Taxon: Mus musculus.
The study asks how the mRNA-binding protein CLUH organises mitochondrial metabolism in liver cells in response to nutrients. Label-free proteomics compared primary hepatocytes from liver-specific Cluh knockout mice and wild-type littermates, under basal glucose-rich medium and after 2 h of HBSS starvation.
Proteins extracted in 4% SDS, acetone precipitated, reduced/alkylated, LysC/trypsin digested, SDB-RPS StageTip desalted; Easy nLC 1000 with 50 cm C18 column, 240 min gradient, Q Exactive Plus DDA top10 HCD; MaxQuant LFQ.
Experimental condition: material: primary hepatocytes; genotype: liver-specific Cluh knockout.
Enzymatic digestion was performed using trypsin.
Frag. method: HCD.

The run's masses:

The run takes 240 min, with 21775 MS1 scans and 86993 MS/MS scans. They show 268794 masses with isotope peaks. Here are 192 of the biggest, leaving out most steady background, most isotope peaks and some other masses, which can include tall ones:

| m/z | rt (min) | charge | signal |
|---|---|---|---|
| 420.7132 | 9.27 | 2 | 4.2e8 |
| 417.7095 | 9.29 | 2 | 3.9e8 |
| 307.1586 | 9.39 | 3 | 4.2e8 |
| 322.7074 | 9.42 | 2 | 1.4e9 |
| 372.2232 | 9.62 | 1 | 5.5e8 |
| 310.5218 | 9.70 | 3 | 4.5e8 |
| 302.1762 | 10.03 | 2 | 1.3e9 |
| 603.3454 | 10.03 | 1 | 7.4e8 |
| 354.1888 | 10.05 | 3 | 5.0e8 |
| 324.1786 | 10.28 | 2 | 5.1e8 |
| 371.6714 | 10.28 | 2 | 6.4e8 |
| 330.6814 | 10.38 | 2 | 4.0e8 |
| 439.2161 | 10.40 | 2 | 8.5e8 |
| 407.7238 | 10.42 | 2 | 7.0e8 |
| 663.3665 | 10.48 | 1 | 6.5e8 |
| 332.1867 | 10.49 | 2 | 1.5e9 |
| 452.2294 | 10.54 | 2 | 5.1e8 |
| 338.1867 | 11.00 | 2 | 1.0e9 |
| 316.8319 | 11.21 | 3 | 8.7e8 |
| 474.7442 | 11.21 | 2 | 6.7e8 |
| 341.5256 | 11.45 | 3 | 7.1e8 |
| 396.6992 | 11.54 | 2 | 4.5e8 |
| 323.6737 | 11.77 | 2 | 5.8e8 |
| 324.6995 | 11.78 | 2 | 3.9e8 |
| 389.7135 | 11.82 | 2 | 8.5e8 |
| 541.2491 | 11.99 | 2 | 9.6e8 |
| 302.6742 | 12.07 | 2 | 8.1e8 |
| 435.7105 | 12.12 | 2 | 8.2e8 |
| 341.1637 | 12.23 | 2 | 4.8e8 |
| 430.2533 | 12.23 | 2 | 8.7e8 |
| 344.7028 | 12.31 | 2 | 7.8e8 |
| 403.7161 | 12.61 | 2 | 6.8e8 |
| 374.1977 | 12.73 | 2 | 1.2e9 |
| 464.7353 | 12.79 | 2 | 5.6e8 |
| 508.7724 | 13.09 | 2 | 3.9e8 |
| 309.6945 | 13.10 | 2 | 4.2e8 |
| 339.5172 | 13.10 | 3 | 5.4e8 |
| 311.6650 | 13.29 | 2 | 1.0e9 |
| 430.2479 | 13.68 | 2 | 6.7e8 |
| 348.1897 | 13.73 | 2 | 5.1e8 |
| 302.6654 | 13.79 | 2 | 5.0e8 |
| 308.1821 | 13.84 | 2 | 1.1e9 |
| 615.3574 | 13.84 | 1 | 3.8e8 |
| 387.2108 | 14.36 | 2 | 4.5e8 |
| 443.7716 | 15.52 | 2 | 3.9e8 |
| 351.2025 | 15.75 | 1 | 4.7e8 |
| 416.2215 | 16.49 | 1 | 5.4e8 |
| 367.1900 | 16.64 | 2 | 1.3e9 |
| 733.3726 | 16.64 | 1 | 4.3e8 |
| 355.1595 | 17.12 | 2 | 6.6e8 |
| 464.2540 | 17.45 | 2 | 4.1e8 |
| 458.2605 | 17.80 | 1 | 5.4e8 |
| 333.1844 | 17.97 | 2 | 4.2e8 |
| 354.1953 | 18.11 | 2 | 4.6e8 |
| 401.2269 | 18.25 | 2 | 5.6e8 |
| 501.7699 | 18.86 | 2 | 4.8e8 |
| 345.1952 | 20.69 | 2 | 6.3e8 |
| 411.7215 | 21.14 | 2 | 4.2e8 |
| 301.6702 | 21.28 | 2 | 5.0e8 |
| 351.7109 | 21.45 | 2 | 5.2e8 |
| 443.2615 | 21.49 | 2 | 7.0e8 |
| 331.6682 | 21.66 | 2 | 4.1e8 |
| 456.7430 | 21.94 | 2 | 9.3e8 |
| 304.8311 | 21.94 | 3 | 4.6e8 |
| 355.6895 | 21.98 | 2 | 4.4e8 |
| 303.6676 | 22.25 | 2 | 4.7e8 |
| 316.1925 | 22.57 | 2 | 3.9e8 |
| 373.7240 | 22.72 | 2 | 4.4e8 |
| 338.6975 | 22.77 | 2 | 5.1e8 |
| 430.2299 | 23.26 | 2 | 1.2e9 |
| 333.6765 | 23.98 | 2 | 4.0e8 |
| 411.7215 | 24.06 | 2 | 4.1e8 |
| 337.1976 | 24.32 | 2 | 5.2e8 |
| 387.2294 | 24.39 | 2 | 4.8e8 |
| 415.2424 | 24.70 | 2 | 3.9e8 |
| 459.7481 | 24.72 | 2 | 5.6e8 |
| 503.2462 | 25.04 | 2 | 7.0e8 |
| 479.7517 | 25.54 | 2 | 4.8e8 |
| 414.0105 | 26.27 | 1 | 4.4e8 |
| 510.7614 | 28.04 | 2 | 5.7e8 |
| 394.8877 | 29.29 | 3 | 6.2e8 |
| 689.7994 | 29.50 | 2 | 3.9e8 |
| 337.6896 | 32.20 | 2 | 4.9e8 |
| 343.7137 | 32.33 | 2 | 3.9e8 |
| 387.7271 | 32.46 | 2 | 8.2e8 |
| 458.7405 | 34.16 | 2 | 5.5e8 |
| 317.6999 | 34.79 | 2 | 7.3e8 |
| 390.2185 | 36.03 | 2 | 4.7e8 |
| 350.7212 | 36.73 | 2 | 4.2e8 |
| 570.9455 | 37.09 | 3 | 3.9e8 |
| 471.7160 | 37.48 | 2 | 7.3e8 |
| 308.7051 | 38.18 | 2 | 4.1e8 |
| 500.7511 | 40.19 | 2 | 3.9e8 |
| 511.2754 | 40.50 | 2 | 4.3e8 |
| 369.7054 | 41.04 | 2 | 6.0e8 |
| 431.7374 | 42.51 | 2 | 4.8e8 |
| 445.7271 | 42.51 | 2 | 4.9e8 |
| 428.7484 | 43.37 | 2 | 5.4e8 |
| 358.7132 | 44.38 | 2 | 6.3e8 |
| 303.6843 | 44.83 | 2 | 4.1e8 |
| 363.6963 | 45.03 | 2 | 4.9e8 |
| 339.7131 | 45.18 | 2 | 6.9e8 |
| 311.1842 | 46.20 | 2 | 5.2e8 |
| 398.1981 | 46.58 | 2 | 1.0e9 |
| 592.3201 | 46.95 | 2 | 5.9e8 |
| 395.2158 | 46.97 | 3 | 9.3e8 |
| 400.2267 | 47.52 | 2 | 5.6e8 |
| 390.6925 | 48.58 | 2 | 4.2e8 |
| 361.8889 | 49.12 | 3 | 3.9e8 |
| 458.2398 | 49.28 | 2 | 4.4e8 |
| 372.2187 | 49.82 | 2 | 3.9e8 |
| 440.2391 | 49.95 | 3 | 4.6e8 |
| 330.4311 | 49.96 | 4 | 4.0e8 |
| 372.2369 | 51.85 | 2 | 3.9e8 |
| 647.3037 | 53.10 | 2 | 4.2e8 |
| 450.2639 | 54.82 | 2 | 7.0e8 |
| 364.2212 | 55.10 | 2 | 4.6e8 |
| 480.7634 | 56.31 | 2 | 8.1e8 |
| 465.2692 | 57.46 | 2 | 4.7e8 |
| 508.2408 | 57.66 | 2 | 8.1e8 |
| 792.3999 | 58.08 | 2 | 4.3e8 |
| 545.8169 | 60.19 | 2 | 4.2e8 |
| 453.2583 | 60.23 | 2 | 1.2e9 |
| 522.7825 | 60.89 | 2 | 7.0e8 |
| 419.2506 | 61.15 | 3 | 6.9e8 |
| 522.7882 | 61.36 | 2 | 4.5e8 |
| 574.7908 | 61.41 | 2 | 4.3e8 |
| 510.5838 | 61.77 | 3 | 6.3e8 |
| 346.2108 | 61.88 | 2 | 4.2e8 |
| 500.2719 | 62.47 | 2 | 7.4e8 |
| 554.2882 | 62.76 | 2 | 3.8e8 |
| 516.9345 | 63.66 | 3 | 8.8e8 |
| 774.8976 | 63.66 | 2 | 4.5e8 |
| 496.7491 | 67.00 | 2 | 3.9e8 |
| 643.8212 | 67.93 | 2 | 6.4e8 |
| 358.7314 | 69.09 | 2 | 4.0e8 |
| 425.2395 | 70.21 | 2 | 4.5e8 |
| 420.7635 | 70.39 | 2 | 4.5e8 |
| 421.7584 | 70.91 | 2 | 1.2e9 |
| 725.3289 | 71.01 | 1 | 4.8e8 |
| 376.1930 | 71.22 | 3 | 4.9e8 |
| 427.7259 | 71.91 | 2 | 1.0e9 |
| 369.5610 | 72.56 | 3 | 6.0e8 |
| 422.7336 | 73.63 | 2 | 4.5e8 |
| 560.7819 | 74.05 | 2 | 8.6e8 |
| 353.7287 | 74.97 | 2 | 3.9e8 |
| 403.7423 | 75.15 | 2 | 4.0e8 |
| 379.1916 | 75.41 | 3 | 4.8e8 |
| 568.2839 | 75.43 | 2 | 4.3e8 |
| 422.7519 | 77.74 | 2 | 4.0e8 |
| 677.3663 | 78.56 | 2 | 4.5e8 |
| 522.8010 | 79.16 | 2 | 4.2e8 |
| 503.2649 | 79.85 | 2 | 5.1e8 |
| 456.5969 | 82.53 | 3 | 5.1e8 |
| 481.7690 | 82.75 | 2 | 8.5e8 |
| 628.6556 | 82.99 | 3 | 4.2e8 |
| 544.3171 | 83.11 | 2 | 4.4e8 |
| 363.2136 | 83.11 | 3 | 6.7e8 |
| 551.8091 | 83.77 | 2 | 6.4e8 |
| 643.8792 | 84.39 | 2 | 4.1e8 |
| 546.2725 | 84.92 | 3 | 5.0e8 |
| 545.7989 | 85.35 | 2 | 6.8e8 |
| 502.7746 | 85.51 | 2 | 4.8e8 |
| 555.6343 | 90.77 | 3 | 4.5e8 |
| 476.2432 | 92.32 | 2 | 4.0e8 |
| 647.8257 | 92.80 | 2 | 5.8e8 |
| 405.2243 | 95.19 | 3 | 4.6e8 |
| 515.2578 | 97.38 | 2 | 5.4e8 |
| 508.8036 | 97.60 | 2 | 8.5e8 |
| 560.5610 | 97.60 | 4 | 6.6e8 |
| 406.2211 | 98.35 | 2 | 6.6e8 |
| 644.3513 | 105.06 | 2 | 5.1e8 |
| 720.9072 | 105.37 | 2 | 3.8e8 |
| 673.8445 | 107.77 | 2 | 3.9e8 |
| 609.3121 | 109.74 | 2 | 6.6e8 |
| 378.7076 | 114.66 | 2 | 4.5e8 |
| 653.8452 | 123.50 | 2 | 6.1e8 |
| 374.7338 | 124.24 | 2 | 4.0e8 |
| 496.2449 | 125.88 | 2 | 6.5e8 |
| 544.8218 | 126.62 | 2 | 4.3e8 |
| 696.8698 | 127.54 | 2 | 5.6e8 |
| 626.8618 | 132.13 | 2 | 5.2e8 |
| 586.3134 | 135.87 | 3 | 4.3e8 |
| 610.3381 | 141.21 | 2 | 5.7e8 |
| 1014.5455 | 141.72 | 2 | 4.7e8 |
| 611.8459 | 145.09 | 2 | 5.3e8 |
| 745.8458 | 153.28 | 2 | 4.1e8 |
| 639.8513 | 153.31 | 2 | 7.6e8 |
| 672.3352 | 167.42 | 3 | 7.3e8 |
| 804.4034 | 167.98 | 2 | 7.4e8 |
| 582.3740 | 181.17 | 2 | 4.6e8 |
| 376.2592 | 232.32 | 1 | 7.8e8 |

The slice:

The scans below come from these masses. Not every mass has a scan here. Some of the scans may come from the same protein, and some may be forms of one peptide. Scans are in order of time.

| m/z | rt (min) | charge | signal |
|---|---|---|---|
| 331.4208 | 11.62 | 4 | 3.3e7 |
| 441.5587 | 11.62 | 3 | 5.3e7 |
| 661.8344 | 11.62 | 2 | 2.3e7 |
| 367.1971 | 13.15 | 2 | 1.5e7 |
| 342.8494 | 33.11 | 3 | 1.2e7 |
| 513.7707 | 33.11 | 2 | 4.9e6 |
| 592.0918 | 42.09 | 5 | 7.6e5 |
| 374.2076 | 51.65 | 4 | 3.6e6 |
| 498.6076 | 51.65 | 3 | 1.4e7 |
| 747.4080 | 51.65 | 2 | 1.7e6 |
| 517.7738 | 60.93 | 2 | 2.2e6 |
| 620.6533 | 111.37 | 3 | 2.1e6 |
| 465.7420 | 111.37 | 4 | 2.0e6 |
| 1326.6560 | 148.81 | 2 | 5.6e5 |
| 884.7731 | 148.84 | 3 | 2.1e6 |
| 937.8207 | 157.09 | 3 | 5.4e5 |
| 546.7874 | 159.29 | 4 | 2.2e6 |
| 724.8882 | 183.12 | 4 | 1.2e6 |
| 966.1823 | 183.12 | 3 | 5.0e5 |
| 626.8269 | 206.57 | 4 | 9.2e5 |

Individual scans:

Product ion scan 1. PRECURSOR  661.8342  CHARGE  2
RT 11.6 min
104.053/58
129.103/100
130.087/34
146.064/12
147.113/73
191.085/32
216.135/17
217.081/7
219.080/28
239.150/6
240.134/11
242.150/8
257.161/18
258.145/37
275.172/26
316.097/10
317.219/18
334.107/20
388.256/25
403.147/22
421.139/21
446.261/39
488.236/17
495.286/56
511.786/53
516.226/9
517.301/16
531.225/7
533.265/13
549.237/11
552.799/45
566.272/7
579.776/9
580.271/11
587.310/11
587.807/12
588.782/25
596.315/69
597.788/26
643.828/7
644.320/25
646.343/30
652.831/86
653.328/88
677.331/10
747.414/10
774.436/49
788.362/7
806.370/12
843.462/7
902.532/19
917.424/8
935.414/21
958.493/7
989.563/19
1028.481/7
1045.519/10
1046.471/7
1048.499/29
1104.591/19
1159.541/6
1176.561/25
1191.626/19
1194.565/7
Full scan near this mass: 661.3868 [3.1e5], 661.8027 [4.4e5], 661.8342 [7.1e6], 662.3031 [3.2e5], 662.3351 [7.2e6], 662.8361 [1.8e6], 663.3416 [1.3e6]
Proposed peptide: MSDSKKEELQK
ID confidence: 99%
Ion assignments: 129.103 is y1-H2O+, 653.328 is prec-NH3++, 652.831 is prec-H2O++, 147.113 is y1+, 596.315 is y10++, 104.053 is Imm-M, 495.286 is y8++, 774.436 is y6+, 552.799 is y9++, 258.145 is y2-NH3+, 130.087 is y1-NH3+, 191.085 is a2+, 646.343 is y5+, 1048.499 is b9+, 219.080 is b2+, 275.172 is y2+, 588.782 is b10++, 1176.561 is b10+, 388.256 is y3+, 421.139 is b4+, 935.414 is b8+, 334.107 is b3+, 902.532 is y7+, 1104.591 is y9+, 989.563 is y8+, 1191.626 is y10+, 257.161 is y2-H2O+, 216.135 is int(SK), 517.301 is y4+, 806.370 is b7+, 587.807 is y10-NH3++, 549.237 is b5+, 587.310 is y10-H2O++, 580.271 is b10-NH3++, 316.097 is b3-H2O+, 677.331 is b6+, 579.776 is b10-H2O++, 242.150 is int(LQ), 788.362 is b7-H2O+, 531.225 is b5-H2O+, 1159.541 is b10-NH3+

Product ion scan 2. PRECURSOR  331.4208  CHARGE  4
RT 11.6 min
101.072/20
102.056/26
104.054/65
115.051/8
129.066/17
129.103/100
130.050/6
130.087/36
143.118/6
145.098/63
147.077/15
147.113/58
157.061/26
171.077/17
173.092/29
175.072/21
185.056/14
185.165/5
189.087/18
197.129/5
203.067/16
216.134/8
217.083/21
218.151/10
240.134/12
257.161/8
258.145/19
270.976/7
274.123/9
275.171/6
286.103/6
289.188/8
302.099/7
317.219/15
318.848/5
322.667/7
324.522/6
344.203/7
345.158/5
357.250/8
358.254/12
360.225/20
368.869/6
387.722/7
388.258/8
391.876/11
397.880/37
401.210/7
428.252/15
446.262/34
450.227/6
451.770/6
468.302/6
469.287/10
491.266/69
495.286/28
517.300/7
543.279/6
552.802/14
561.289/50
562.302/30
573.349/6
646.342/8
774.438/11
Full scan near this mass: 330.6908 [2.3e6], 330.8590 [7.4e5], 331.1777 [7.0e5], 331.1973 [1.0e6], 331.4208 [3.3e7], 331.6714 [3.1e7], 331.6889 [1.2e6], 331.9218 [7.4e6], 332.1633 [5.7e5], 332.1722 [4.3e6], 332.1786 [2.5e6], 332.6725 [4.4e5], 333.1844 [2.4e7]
Same neutral mass as scan 1, in a different charge state and at about the same time. Shared peaks include that scan's y1+, y2+, y3+, y4+, y5+, y6+, y8++ and y9++.
Proposed peptide: MSDSKKEELQK
ID confidence: 99%
Ion assignments: 129.103 is y1-H2O+, 104.054 is Imm-M, 147.113 is y1+, 397.880 is y10+++, 130.087 is y1-NH3+, 495.286 is y8++, 102.056 is Imm-E, 101.072 is Imm-Q, 258.145 is y2-NH3+, 552.802 is y9++, 774.438 is y6+, 646.342 is y5+, 388.258 is y3+, 257.161 is y2-H2O+, 387.722 is y6++, 517.300 is y4+, 368.869 is y9+++, 275.171 is y2+, 451.770 is y7++

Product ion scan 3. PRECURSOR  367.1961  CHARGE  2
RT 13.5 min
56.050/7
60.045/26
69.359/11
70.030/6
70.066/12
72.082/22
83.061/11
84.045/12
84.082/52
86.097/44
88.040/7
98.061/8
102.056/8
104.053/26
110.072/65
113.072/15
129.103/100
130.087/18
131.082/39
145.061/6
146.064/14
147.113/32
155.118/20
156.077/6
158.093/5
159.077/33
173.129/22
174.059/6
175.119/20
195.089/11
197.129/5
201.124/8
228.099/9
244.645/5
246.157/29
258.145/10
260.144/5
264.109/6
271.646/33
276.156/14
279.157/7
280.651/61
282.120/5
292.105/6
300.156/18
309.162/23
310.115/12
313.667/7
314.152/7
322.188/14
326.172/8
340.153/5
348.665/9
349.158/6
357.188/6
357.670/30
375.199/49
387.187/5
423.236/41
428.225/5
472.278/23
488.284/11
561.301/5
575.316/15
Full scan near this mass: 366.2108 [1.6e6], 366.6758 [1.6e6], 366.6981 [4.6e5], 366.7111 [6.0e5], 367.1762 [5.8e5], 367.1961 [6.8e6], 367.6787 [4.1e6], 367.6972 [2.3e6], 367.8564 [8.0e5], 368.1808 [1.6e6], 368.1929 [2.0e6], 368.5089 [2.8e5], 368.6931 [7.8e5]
Proposed peptide: ASSIEAR
ID confidence: 95%
Ion assignments: 375.199 is y3+, 86.097 is Imm-L/I, 131.082 is a2+, 159.077 is b2+, 246.157 is y2+, 60.045 is Imm-S, 175.119 is y1+, 575.316 is y5+, 84.045 is Imm-E-H2O, 488.284 is y4+, 228.099 is b3-H2O+, 102.056 is Imm-E, 279.157 is y5-H2O++, 357.188 is y3-H2O+, 244.645 is y4++, 158.093 is y1-NH3+

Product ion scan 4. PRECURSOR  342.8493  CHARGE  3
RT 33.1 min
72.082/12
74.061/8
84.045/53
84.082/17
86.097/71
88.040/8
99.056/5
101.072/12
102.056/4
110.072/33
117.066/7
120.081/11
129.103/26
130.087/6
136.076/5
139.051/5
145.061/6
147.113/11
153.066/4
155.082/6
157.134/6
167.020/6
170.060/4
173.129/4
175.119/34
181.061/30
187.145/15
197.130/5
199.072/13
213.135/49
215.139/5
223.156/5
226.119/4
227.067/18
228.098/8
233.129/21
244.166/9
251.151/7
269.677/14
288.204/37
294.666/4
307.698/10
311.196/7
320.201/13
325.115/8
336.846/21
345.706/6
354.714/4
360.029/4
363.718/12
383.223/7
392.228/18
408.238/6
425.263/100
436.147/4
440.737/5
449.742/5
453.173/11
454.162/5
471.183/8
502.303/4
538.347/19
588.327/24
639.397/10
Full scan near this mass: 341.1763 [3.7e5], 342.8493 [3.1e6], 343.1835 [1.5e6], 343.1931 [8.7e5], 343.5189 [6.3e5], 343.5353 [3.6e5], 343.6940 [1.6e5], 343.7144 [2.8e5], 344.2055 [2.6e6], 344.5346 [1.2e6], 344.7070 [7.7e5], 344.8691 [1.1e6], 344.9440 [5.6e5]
Proposed peptide: QDGSTIHIR
ID confidence: 99%
Ion assignments: 425.263 is y3+, 86.097 is Imm-L/I, 84.045 is Imm-Q-NH3, 213.135 is y3++, 288.204 is y2+, 175.119 is y1+, 110.072 is Imm-H, 336.846 is prec-H2O+++, 538.347 is y4+, 392.228 is y7++, 227.067 is b2-NH3+, 187.145 is int(TI-CO), 269.677 is y4++, 320.201 is y5++, 363.718 is y6++, 101.072 is a1+, 639.397 is y5+, 74.061 is Imm-T, 88.040 is Imm-D, 471.183 is b5-H2O+, 311.196 is y5-H2O++, 383.223 is y7-H2O++, 251.151 is int(IH), 117.066 is int(GS-CO), 408.238 is y3-NH3+, 145.061 is int(GS), 215.139 is int(TI), 440.737 is y8-H2O++, 197.130 is int(TI-H2O), 449.742 is y8++, 223.156 is int(IH-CO), 354.714 is y6-H2O++

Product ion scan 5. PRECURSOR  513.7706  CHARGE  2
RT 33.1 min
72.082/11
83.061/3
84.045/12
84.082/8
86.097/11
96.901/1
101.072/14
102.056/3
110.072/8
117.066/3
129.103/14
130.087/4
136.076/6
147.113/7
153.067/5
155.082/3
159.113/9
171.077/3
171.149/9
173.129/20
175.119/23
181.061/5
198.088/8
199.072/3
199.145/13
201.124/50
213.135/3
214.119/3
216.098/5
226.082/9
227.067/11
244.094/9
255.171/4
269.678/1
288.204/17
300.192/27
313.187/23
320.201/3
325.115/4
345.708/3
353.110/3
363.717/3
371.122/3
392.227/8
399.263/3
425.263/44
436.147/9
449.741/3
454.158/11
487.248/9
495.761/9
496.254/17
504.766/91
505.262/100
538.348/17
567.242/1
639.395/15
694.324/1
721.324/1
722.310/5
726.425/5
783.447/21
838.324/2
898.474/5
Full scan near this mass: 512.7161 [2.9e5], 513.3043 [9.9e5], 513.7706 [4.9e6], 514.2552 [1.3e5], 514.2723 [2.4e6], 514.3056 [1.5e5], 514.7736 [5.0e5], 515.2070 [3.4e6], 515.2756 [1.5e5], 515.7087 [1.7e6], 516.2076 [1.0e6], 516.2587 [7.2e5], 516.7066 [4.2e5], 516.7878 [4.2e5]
The same neutral mass as scan 4, at another charge and at about the same time. Recurring here: scan 4's y3+, y4+, y4++, y5+, y5++, y6++, y7++ and y8++.
Proposed peptide: QDGSTIHIR
ID confidence: 99%
Ion assignments: 505.262 is prec-NH3++, 504.766 is prec-H2O++, 425.263 is y3+, 175.119 is y1+, 783.447 is y7+, 288.204 is y2+, 538.348 is y4+, 639.395 is y5+, 101.072 is a1+, 84.045 is Imm-Q-NH3, 227.067 is b2-NH3+, 86.097 is Imm-L/I, 244.094 is b2+, 226.082 is b2-H2O+, 392.227 is y7++, 110.072 is Imm-H, 216.098 is a2+, 726.425 is y6+, 722.310 is b7-NH3+, 898.474 is y8+, 449.741 is y8++, 320.201 is y5++, 363.717 is y6++, 371.122 is b4-NH3+, 269.678 is y4++, 721.324 is b7-H2O+

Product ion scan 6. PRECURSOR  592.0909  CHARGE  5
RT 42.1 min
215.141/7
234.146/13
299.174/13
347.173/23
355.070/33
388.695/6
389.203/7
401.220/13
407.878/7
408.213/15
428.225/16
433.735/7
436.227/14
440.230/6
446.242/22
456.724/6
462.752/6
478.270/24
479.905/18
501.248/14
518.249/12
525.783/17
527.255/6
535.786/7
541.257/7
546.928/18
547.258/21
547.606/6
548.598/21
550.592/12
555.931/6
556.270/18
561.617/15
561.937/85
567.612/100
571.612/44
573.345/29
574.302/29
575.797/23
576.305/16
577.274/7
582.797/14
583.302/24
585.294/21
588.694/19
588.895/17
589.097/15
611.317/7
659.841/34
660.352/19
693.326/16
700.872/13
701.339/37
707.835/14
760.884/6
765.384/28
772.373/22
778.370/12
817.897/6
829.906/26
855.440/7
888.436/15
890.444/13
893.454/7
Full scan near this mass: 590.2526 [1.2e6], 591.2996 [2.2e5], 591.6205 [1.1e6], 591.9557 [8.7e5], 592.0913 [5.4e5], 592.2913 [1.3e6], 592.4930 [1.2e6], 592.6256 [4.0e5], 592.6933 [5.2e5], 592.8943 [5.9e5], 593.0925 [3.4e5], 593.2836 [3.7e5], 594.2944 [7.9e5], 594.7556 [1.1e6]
Proposed peptide: RREQLTEHNGTDNSPAPEHNQEVGLK
ID confidence: 40%
Competing matches: something else (60%)
Ion assignments: 659.841 is y12++, 575.797 is y10++, 547.258 is b14+++ 13C, 588.694 is prec-NH3^5, 479.905 is b12+++, 546.928 is b14+++, 525.783 is b8++, 588.895 is prec-NH3^5 13C, 888.436 is y17-NH3++, 589.097 is prec-NH3^5 13C2, 582.797 is b9++, 407.878 is b10+++, 611.317 is b10++, 440.230 is y12+++, 817.897 is y15++, 462.752 is y8++

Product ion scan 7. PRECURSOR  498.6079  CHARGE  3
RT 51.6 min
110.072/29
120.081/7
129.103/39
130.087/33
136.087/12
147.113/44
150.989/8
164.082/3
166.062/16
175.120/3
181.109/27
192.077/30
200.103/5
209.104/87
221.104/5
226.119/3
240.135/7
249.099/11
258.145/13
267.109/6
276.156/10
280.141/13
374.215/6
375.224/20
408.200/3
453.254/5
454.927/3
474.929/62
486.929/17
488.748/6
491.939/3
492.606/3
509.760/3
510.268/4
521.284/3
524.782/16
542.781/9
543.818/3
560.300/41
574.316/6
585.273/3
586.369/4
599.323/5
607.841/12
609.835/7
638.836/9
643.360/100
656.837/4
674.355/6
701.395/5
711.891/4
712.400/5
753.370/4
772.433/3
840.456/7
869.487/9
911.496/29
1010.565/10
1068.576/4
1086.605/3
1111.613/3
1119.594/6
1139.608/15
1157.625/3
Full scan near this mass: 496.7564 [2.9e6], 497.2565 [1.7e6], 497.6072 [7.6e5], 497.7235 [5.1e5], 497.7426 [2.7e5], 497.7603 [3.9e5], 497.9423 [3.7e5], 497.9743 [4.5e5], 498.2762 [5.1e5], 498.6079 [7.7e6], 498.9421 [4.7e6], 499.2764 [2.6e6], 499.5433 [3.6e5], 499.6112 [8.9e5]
Proposed peptide: AHAQLVREVDVEK
ID confidence: 99%
Ion assignments: 643.360 is y11++, 209.104 is b2+, 474.929 is y12+++, 147.113 is y1+, 560.300 is b10++, 129.103 is y1-H2O+, 130.087 is y1-NH3+, 110.072 is Imm-H, 181.109 is a2+, 375.224 is y3+, 258.145 is y2-H2O+, 280.141 is b3+, 607.841 is y10++, 276.156 is y2+, 609.835 is b11++, 1119.594 is b10+, 674.355 is b12++, 200.103 is int(AQ), 599.323 is y10-NH3++, 453.254 is b8++, 711.891 is y12++, 408.200 is b4+, 521.284 is b5+, 492.606 is prec-H2O+++
Likely co-fragmented peptide: EHINKPADVIQAR (3+), giving 175.120 is y1+, 267.109 is b2+, 374.215 is y3+, 586.369 is y5+, 701.395 is y6+, 772.433 is y7+, 869.487 is y8+

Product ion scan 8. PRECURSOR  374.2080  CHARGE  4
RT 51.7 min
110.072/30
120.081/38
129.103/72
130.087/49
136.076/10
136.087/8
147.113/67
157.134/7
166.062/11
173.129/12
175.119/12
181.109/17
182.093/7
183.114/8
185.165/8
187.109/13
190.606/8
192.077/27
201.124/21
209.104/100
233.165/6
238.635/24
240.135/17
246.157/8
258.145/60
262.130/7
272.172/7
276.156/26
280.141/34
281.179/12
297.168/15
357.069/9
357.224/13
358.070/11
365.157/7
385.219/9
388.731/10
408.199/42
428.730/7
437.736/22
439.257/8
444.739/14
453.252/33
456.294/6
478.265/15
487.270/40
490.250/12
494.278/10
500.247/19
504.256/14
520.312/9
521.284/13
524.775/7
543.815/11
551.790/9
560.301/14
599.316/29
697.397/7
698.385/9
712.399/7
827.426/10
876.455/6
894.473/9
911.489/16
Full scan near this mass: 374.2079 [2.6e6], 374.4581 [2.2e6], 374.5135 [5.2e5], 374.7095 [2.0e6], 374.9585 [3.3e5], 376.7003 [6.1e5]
Same neutral mass as scan 7, at another charge and at about the same time. Recurring here: that scan's b2+, b3+, b4+, b5+, b8++, b10++, y1+ and y2+.
Proposed peptide: AHAQLVREVDVEK
ID confidence: 99%
Ion assignments: 209.104 is b2+, 129.103 is y1-H2O+, 147.113 is y1+, 258.145 is y2-H2O+, 130.087 is y1-NH3+, 408.199 is b4+, 487.270 is y8++, 280.141 is b3+, 453.252 is b8++, 110.072 is Imm-H, 276.156 is y2+, 437.736 is y7++, 500.247 is int(REVD), 181.109 is a2+, 478.265 is y8-H2O++, 560.301 is b10++, 444.739 is b8-NH3++, 504.256 is b5-NH3+, 521.284 is b5+, 490.250 is y4+, 543.815 is y9++, 494.278 is b9-NH3++, 388.731 is b7++, 551.790 is b10-NH3++, 385.219 is int(VRE), 428.730 is y7-H2O++, 262.130 is b3-H2O+

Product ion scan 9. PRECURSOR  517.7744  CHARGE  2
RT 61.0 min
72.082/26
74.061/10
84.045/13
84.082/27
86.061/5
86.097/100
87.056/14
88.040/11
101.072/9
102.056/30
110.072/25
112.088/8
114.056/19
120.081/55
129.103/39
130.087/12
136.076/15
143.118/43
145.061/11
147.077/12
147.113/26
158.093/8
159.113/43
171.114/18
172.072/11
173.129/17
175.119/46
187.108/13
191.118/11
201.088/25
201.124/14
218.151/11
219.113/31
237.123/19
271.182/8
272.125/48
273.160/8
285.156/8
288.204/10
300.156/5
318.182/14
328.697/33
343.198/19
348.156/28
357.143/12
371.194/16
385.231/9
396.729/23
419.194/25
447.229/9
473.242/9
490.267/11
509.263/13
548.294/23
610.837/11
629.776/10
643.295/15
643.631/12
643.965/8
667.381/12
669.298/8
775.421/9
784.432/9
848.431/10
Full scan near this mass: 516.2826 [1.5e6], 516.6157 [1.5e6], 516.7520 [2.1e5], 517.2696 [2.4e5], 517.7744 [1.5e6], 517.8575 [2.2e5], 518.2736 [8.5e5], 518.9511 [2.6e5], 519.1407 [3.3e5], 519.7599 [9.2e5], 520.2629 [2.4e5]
Proposed peptide: (ac)-AENLYRAR
ID confidence: 95%
Ion assignments: 86.097 is Imm-L/I, 175.119 is y1+, 102.056 is Imm-E, 548.294 is y4-NH3+, 396.729 is y6++, 114.056 is b1+, 136.076 is Imm-Y, 87.056 is Imm-N, 84.045 is Imm-E-H2O, 509.263 is prec-NH3++, 357.143 is b3+, 775.421 is y6-NH3+, 385.231 is y3-NH3+, 112.088 is Imm-R-NH3, 158.093 is y1-NH3+, 86.061 is a1+

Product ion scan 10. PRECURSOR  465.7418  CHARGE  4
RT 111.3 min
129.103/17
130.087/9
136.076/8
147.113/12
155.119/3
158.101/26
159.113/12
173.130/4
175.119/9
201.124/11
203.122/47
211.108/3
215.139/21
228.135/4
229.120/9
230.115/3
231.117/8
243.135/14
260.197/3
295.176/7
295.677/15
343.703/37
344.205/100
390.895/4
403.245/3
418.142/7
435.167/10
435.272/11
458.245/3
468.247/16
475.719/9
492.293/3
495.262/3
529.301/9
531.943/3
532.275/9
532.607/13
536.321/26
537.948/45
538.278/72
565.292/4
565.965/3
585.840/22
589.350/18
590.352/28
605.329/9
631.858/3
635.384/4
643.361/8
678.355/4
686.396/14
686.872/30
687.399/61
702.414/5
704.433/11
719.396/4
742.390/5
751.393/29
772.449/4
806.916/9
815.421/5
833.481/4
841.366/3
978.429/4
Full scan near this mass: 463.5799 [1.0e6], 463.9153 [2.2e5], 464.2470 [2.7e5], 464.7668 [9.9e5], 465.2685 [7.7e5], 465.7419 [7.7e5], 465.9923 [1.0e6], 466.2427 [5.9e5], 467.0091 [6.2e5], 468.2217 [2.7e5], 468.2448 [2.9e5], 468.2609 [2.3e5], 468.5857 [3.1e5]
Proposed peptide: MVQESDLERHVTFLR
ID confidence: 99%
Ion assignments: 203.122 is a2+, 686.872 is y11++, 751.393 is y12++, 536.321 is y4+, 585.840 is y9++, 435.272 is y3+, 175.119 is y1+, 529.301 is y8++, 806.916 is y13-NH3++, 643.361 is y10++, 231.117 is b2+, 815.421 is y13++, 742.390 is y12-H2O++, 635.384 is y5+, 390.895 is y9+++, 772.449 is y6+, 678.355 is y11-NH3++, 458.245 is y11+++

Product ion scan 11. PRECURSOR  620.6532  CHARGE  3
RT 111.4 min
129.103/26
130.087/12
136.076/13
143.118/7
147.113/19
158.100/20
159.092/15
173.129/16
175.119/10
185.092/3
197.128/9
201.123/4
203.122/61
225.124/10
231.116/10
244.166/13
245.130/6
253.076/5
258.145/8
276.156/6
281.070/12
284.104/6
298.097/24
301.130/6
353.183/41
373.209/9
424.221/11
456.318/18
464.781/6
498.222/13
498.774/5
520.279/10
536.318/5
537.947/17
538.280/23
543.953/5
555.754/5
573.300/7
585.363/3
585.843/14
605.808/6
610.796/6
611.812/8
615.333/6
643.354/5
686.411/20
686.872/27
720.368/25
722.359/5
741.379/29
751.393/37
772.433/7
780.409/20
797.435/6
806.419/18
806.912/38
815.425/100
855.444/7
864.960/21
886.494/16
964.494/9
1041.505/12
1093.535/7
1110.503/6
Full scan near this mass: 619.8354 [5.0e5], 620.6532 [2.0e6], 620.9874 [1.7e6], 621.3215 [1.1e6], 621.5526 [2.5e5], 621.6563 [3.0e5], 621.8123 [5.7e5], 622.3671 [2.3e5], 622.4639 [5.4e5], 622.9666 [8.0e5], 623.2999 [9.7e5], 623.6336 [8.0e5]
The same neutral mass as scan 10, at another charge and at about the same time. Shared peaks include that scan's y1+, y4+, y6+, y9++, y10++, y11++, y12++ and y13++.
Proposed peptide: MVQESDLERHVTFLR
ID confidence: 99%
Ion assignments: 815.425 is y13++, 203.122 is a2+, 806.912 is y13-NH3++, 751.393 is y12++, 686.872 is y11++, 864.960 is y14++, 806.419 is y13-H2O++, 585.843 is y9++, 231.116 is b2+, 175.119 is y1+, 772.433 is y6+, 464.781 is y7++, 536.318 is y4+, 643.354 is y10++, 543.953 is y13+++
Likely co-fragmented peptide: RDTSLFPFEK (2+), giving 147.113 is y1+, 276.156 is y2+, 520.279 is y4+, 573.300 is b5+, 720.368 is b6+, 964.494 is b8+, 1093.535 is b9+

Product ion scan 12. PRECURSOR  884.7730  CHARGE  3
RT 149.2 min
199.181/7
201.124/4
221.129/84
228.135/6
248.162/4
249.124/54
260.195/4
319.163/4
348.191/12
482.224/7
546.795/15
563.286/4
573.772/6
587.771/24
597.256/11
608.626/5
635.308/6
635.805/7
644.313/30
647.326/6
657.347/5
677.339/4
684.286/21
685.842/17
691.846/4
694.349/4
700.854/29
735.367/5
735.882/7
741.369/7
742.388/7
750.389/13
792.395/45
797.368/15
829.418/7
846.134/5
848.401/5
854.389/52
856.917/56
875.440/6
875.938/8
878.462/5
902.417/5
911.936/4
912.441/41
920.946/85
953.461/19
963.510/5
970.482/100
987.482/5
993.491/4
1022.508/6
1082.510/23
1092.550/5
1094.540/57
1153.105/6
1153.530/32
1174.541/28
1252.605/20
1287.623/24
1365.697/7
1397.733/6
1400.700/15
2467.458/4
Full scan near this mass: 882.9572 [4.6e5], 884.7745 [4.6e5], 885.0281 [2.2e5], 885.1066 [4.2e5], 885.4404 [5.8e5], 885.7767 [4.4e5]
Proposed peptide: RLAENSASSEELLVAEVGISDYGDK
ID confidence: 99%
Ion assignments: 854.389 is y8+, 912.441 is y17++, 1153.530 is y11+, 644.313 is b12++, 700.854 is b13++, 1174.541 is b11+, 587.771 is b11++, 1287.623 is b12+, 1082.510 is y10+, 684.286 is y6+, 1252.605 is y12+, 953.461 is y9+, 1400.700 is b13+, 797.368 is y7+, 750.389 is b14++, 597.256 is y5+, 635.805 is b12-NH3++, 1365.697 is y13+, 742.388 is b7+, 482.224 is y4+, 829.418 is b8+, 635.308 is b12-H2O++, 201.124 is int(IS), 319.163 is y3+, 691.846 is b13-H2O++

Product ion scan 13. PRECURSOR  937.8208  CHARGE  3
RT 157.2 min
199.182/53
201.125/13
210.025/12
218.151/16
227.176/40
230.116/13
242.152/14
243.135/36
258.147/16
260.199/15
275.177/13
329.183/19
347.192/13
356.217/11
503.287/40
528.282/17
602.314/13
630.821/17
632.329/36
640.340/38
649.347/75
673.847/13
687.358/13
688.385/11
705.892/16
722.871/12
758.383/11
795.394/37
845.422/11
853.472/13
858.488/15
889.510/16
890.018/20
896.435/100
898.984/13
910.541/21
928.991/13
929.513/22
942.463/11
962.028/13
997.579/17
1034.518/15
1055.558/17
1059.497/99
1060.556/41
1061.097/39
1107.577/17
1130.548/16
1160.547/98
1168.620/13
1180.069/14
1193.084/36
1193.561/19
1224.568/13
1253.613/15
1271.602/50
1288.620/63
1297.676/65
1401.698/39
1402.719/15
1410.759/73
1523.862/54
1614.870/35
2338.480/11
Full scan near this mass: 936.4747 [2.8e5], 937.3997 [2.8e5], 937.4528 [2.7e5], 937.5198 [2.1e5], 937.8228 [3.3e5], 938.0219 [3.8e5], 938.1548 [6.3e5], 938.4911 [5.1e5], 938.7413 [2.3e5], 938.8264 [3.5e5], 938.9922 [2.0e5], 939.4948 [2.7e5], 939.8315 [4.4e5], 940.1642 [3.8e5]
Proposed peptide: ELIAVREVSGNELIQTYTYEGVEAK
ID confidence: 99%
Ion assignments: 896.435 is y8+, 1059.497 is y9+, 1160.547 is y10+, 649.347 is b12++, 1410.759 is b13+, 1297.676 is b12+, 1288.620 is y11+, 1523.862 is b14+, 199.182 is int(LI-CO), 1271.602 is y11-NH3+, 227.176 is int(LI), 503.287 is y5+, 1401.698 is y12+, 640.340 is b12-H2O++, 795.394 is y7+, 1193.084 is y21++, 243.135 is b2+, 632.329 is y6+, 910.541 is b8+, 329.183 is y3-H2O+, 997.579 is b9+, 705.892 is b13++, 218.151 is y2+, 242.152 is int(IQ), 201.125 is y2-NH3+, 230.116 is int(QT), 1168.620 is b11+, 347.192 is y3+, 356.217 is b3+, 942.463 is y17-H2O++

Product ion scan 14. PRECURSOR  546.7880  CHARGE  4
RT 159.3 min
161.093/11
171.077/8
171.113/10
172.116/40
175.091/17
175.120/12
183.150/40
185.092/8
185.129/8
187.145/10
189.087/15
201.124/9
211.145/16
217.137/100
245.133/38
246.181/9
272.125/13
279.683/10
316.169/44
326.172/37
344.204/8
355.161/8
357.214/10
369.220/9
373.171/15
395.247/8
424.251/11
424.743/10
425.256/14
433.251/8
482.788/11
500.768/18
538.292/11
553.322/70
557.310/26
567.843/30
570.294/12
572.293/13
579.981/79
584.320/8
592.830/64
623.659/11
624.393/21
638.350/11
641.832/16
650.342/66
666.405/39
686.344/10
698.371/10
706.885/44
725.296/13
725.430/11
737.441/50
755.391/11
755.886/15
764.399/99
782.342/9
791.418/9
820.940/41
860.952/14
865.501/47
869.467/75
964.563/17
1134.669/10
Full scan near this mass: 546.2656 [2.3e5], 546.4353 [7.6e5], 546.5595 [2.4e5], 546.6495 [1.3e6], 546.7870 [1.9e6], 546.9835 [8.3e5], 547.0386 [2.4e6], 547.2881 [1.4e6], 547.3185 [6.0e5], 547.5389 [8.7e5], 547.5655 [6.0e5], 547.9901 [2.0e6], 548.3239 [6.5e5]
Proposed peptide: MLAMPLDLDALSPEERRAR
ID confidence: 99%
Ion assignments: 217.137 is a2+, 764.399 is y13++, 579.981 is y15+++, 869.467 is y15++, 650.342 is y11++, 592.830 is y10++, 706.885 is y12++, 316.169 is b3+, 820.940 is y14++, 183.150 is int(PL-CO), 245.133 is b2+, 326.172 is int(PLD), 557.310 is y9++, 500.768 is y8++, 641.832 is y11-NH3++, 211.145 is int(PL), 755.886 is y13-NH3++, 860.952 is y15-NH3++, 175.120 is y1+, 755.391 is y13-H2O++, 623.659 is y16+++, 279.683 is y4++, 698.371 is y12-NH3++, 201.124 is int(LS), 344.204 is y5++, 185.092 is int(SP), 584.320 is y10-NH3++, 185.129 is int(LA)

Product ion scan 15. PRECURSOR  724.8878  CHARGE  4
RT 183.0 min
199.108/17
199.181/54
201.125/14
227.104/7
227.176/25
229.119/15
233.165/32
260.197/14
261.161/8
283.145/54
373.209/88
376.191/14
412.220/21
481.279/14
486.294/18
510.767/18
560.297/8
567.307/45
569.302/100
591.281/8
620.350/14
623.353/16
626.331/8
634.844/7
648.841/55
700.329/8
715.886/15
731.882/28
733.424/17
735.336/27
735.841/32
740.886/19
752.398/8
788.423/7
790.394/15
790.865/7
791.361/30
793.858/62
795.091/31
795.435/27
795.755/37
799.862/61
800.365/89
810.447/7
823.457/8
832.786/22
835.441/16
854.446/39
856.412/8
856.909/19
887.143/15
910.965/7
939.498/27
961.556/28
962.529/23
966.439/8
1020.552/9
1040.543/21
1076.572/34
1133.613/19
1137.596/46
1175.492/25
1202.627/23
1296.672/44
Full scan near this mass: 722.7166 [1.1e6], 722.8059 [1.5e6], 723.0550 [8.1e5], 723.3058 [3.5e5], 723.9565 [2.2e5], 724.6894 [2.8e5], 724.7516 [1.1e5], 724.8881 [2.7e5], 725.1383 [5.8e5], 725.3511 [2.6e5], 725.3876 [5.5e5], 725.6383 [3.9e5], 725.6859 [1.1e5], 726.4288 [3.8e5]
Proposed peptide: TLSHRNPDVLYPSLNIGSFDLAIPEK
ID confidence: 90%
Ion assignments: 373.209 is y3+, 648.841 is b11++, 567.307 is b10++, 1296.672 is b11+, 854.446 is b15++, 1076.572 is y10+, 731.882 is b13-H2O++, 939.498 is b17++, 412.220 is int(PSLN), 1133.613 is b10+, 740.886 is b13++, 510.767 is b9++, 486.294 is y4+, 788.423 is b7-H2O+

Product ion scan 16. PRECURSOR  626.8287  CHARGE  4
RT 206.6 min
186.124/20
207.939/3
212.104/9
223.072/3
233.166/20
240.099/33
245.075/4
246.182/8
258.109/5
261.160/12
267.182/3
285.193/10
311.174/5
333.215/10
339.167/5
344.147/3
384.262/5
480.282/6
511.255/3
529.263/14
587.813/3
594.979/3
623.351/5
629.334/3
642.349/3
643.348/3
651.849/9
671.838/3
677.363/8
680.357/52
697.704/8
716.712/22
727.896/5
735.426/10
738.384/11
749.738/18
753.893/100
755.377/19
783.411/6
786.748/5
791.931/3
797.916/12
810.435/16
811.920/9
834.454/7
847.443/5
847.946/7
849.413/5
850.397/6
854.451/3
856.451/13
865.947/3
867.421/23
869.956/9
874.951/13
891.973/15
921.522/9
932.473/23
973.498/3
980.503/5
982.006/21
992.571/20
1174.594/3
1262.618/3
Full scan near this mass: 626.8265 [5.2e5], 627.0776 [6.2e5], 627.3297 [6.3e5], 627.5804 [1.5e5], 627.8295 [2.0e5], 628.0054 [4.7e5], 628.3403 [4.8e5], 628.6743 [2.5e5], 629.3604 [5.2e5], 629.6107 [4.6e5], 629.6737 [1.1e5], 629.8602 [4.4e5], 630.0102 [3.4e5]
Proposed peptide: EQVGKVDEIFGQLRDFYFSVK
ID confidence: 99%
Ion assignments: 753.893 is y12++, 680.357 is y11++, 240.099 is b2-H2O+, 867.421 is b8-H2O+, 932.473 is y15++, 716.712 is y18+++, 982.006 is y16++, 233.166 is int(IF-CO), 186.124 is int(GK), 749.738 is y19+++, 810.435 is y13++, 874.951 is y14++, 261.160 is int(IF), 738.384 is b7-H2O+, 333.215 is y3+, 285.193 is int(VGK), 651.849 is y10++, 246.182 is y2+, 697.704 is y17+++, 480.282 is y4+, 623.351 is b6-H2O+, 339.167 is b3-H2O+, 258.109 is b2+, 980.503 is b9-H2O+, 384.262 is int(VGKV), 245.075 is int(DE), 643.348 is y5+, 587.813 is y9++, 865.947 is y14-H2O++, 344.147 is int(VDE), 973.498 is y16-NH3++

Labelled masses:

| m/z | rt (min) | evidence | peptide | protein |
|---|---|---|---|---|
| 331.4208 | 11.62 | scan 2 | MSDSKKEELQK | Erp29 |
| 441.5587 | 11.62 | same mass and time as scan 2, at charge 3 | MSDSKKEELQK | Erp29 |
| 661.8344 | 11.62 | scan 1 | MSDSKKEELQK | Erp29 |
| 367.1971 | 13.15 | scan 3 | ASSIEAR | Erp29 |
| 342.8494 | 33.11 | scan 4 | QDGSTIHIR | Mrpl55 |
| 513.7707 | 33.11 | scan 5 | QDGSTIHIR | Mrpl55 |
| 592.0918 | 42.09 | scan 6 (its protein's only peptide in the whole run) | RREQLTEHNGTDNSPAPEHNQEVGLK (only a guess) | Gkap1, if the peptide is right (rests on one peptide) |
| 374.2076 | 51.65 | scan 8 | AHAQLVREVDVEK | Gnaq |
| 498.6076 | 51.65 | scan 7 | AHAQLVREVDVEK | Gnaq |
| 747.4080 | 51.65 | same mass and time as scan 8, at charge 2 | AHAQLVREVDVEK | Gnaq |
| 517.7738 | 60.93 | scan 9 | (ac)-AENLYRAR | Alg2 |
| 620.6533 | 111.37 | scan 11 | MVQESDLERHVTFLR | Alg2 |
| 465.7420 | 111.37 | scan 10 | MVQESDLERHVTFLR | Alg2 |
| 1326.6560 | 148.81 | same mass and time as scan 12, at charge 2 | RLAENSASSEELLVAEVGISDYGDK | Erp29 |
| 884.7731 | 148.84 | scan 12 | RLAENSASSEELLVAEVGISDYGDK | Erp29 |
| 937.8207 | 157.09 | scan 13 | ELIAVREVSGNELIQTYTYEGVEAK | Fabp2 |
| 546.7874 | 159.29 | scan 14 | MLAMPLDLDALSPEERRAR | Mrpl55 |
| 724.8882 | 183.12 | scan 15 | TLSHRNPDVLYPSLNIGSFDLAIPEK | Alg2 |
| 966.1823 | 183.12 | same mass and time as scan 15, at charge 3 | TLSHRNPDVLYPSLNIGSFDLAIPEK | Alg2 |
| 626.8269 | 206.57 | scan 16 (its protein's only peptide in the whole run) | EQVGKVDEIFGQLRDFYFSVK | Gar1 (rests on one peptide) |

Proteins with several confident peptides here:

- Scans 1, 2, 3 and 12: 3 peptides of Endoplasmic reticulum resident protein 29 (Erp29, P57759). These scans cover residues 77-101, 173-179 and 234-244 of its 262 residues.
- Scans 4, 5 and 14: 2 peptides of Large ribosomal subunit protein mL55 (Mrpl55, Q9CZ83). These scans cover residues 58-66 and 73-91 of its 127 residues.
- Scans 9, 10, 11 and 15: 3 peptides of Alpha-1,3/1,6-mannosyltransferase ALG2 (Alg2, Q9DBE8). These scans cover residues 2-9, 190-215 and 287-301 of its 415 residues.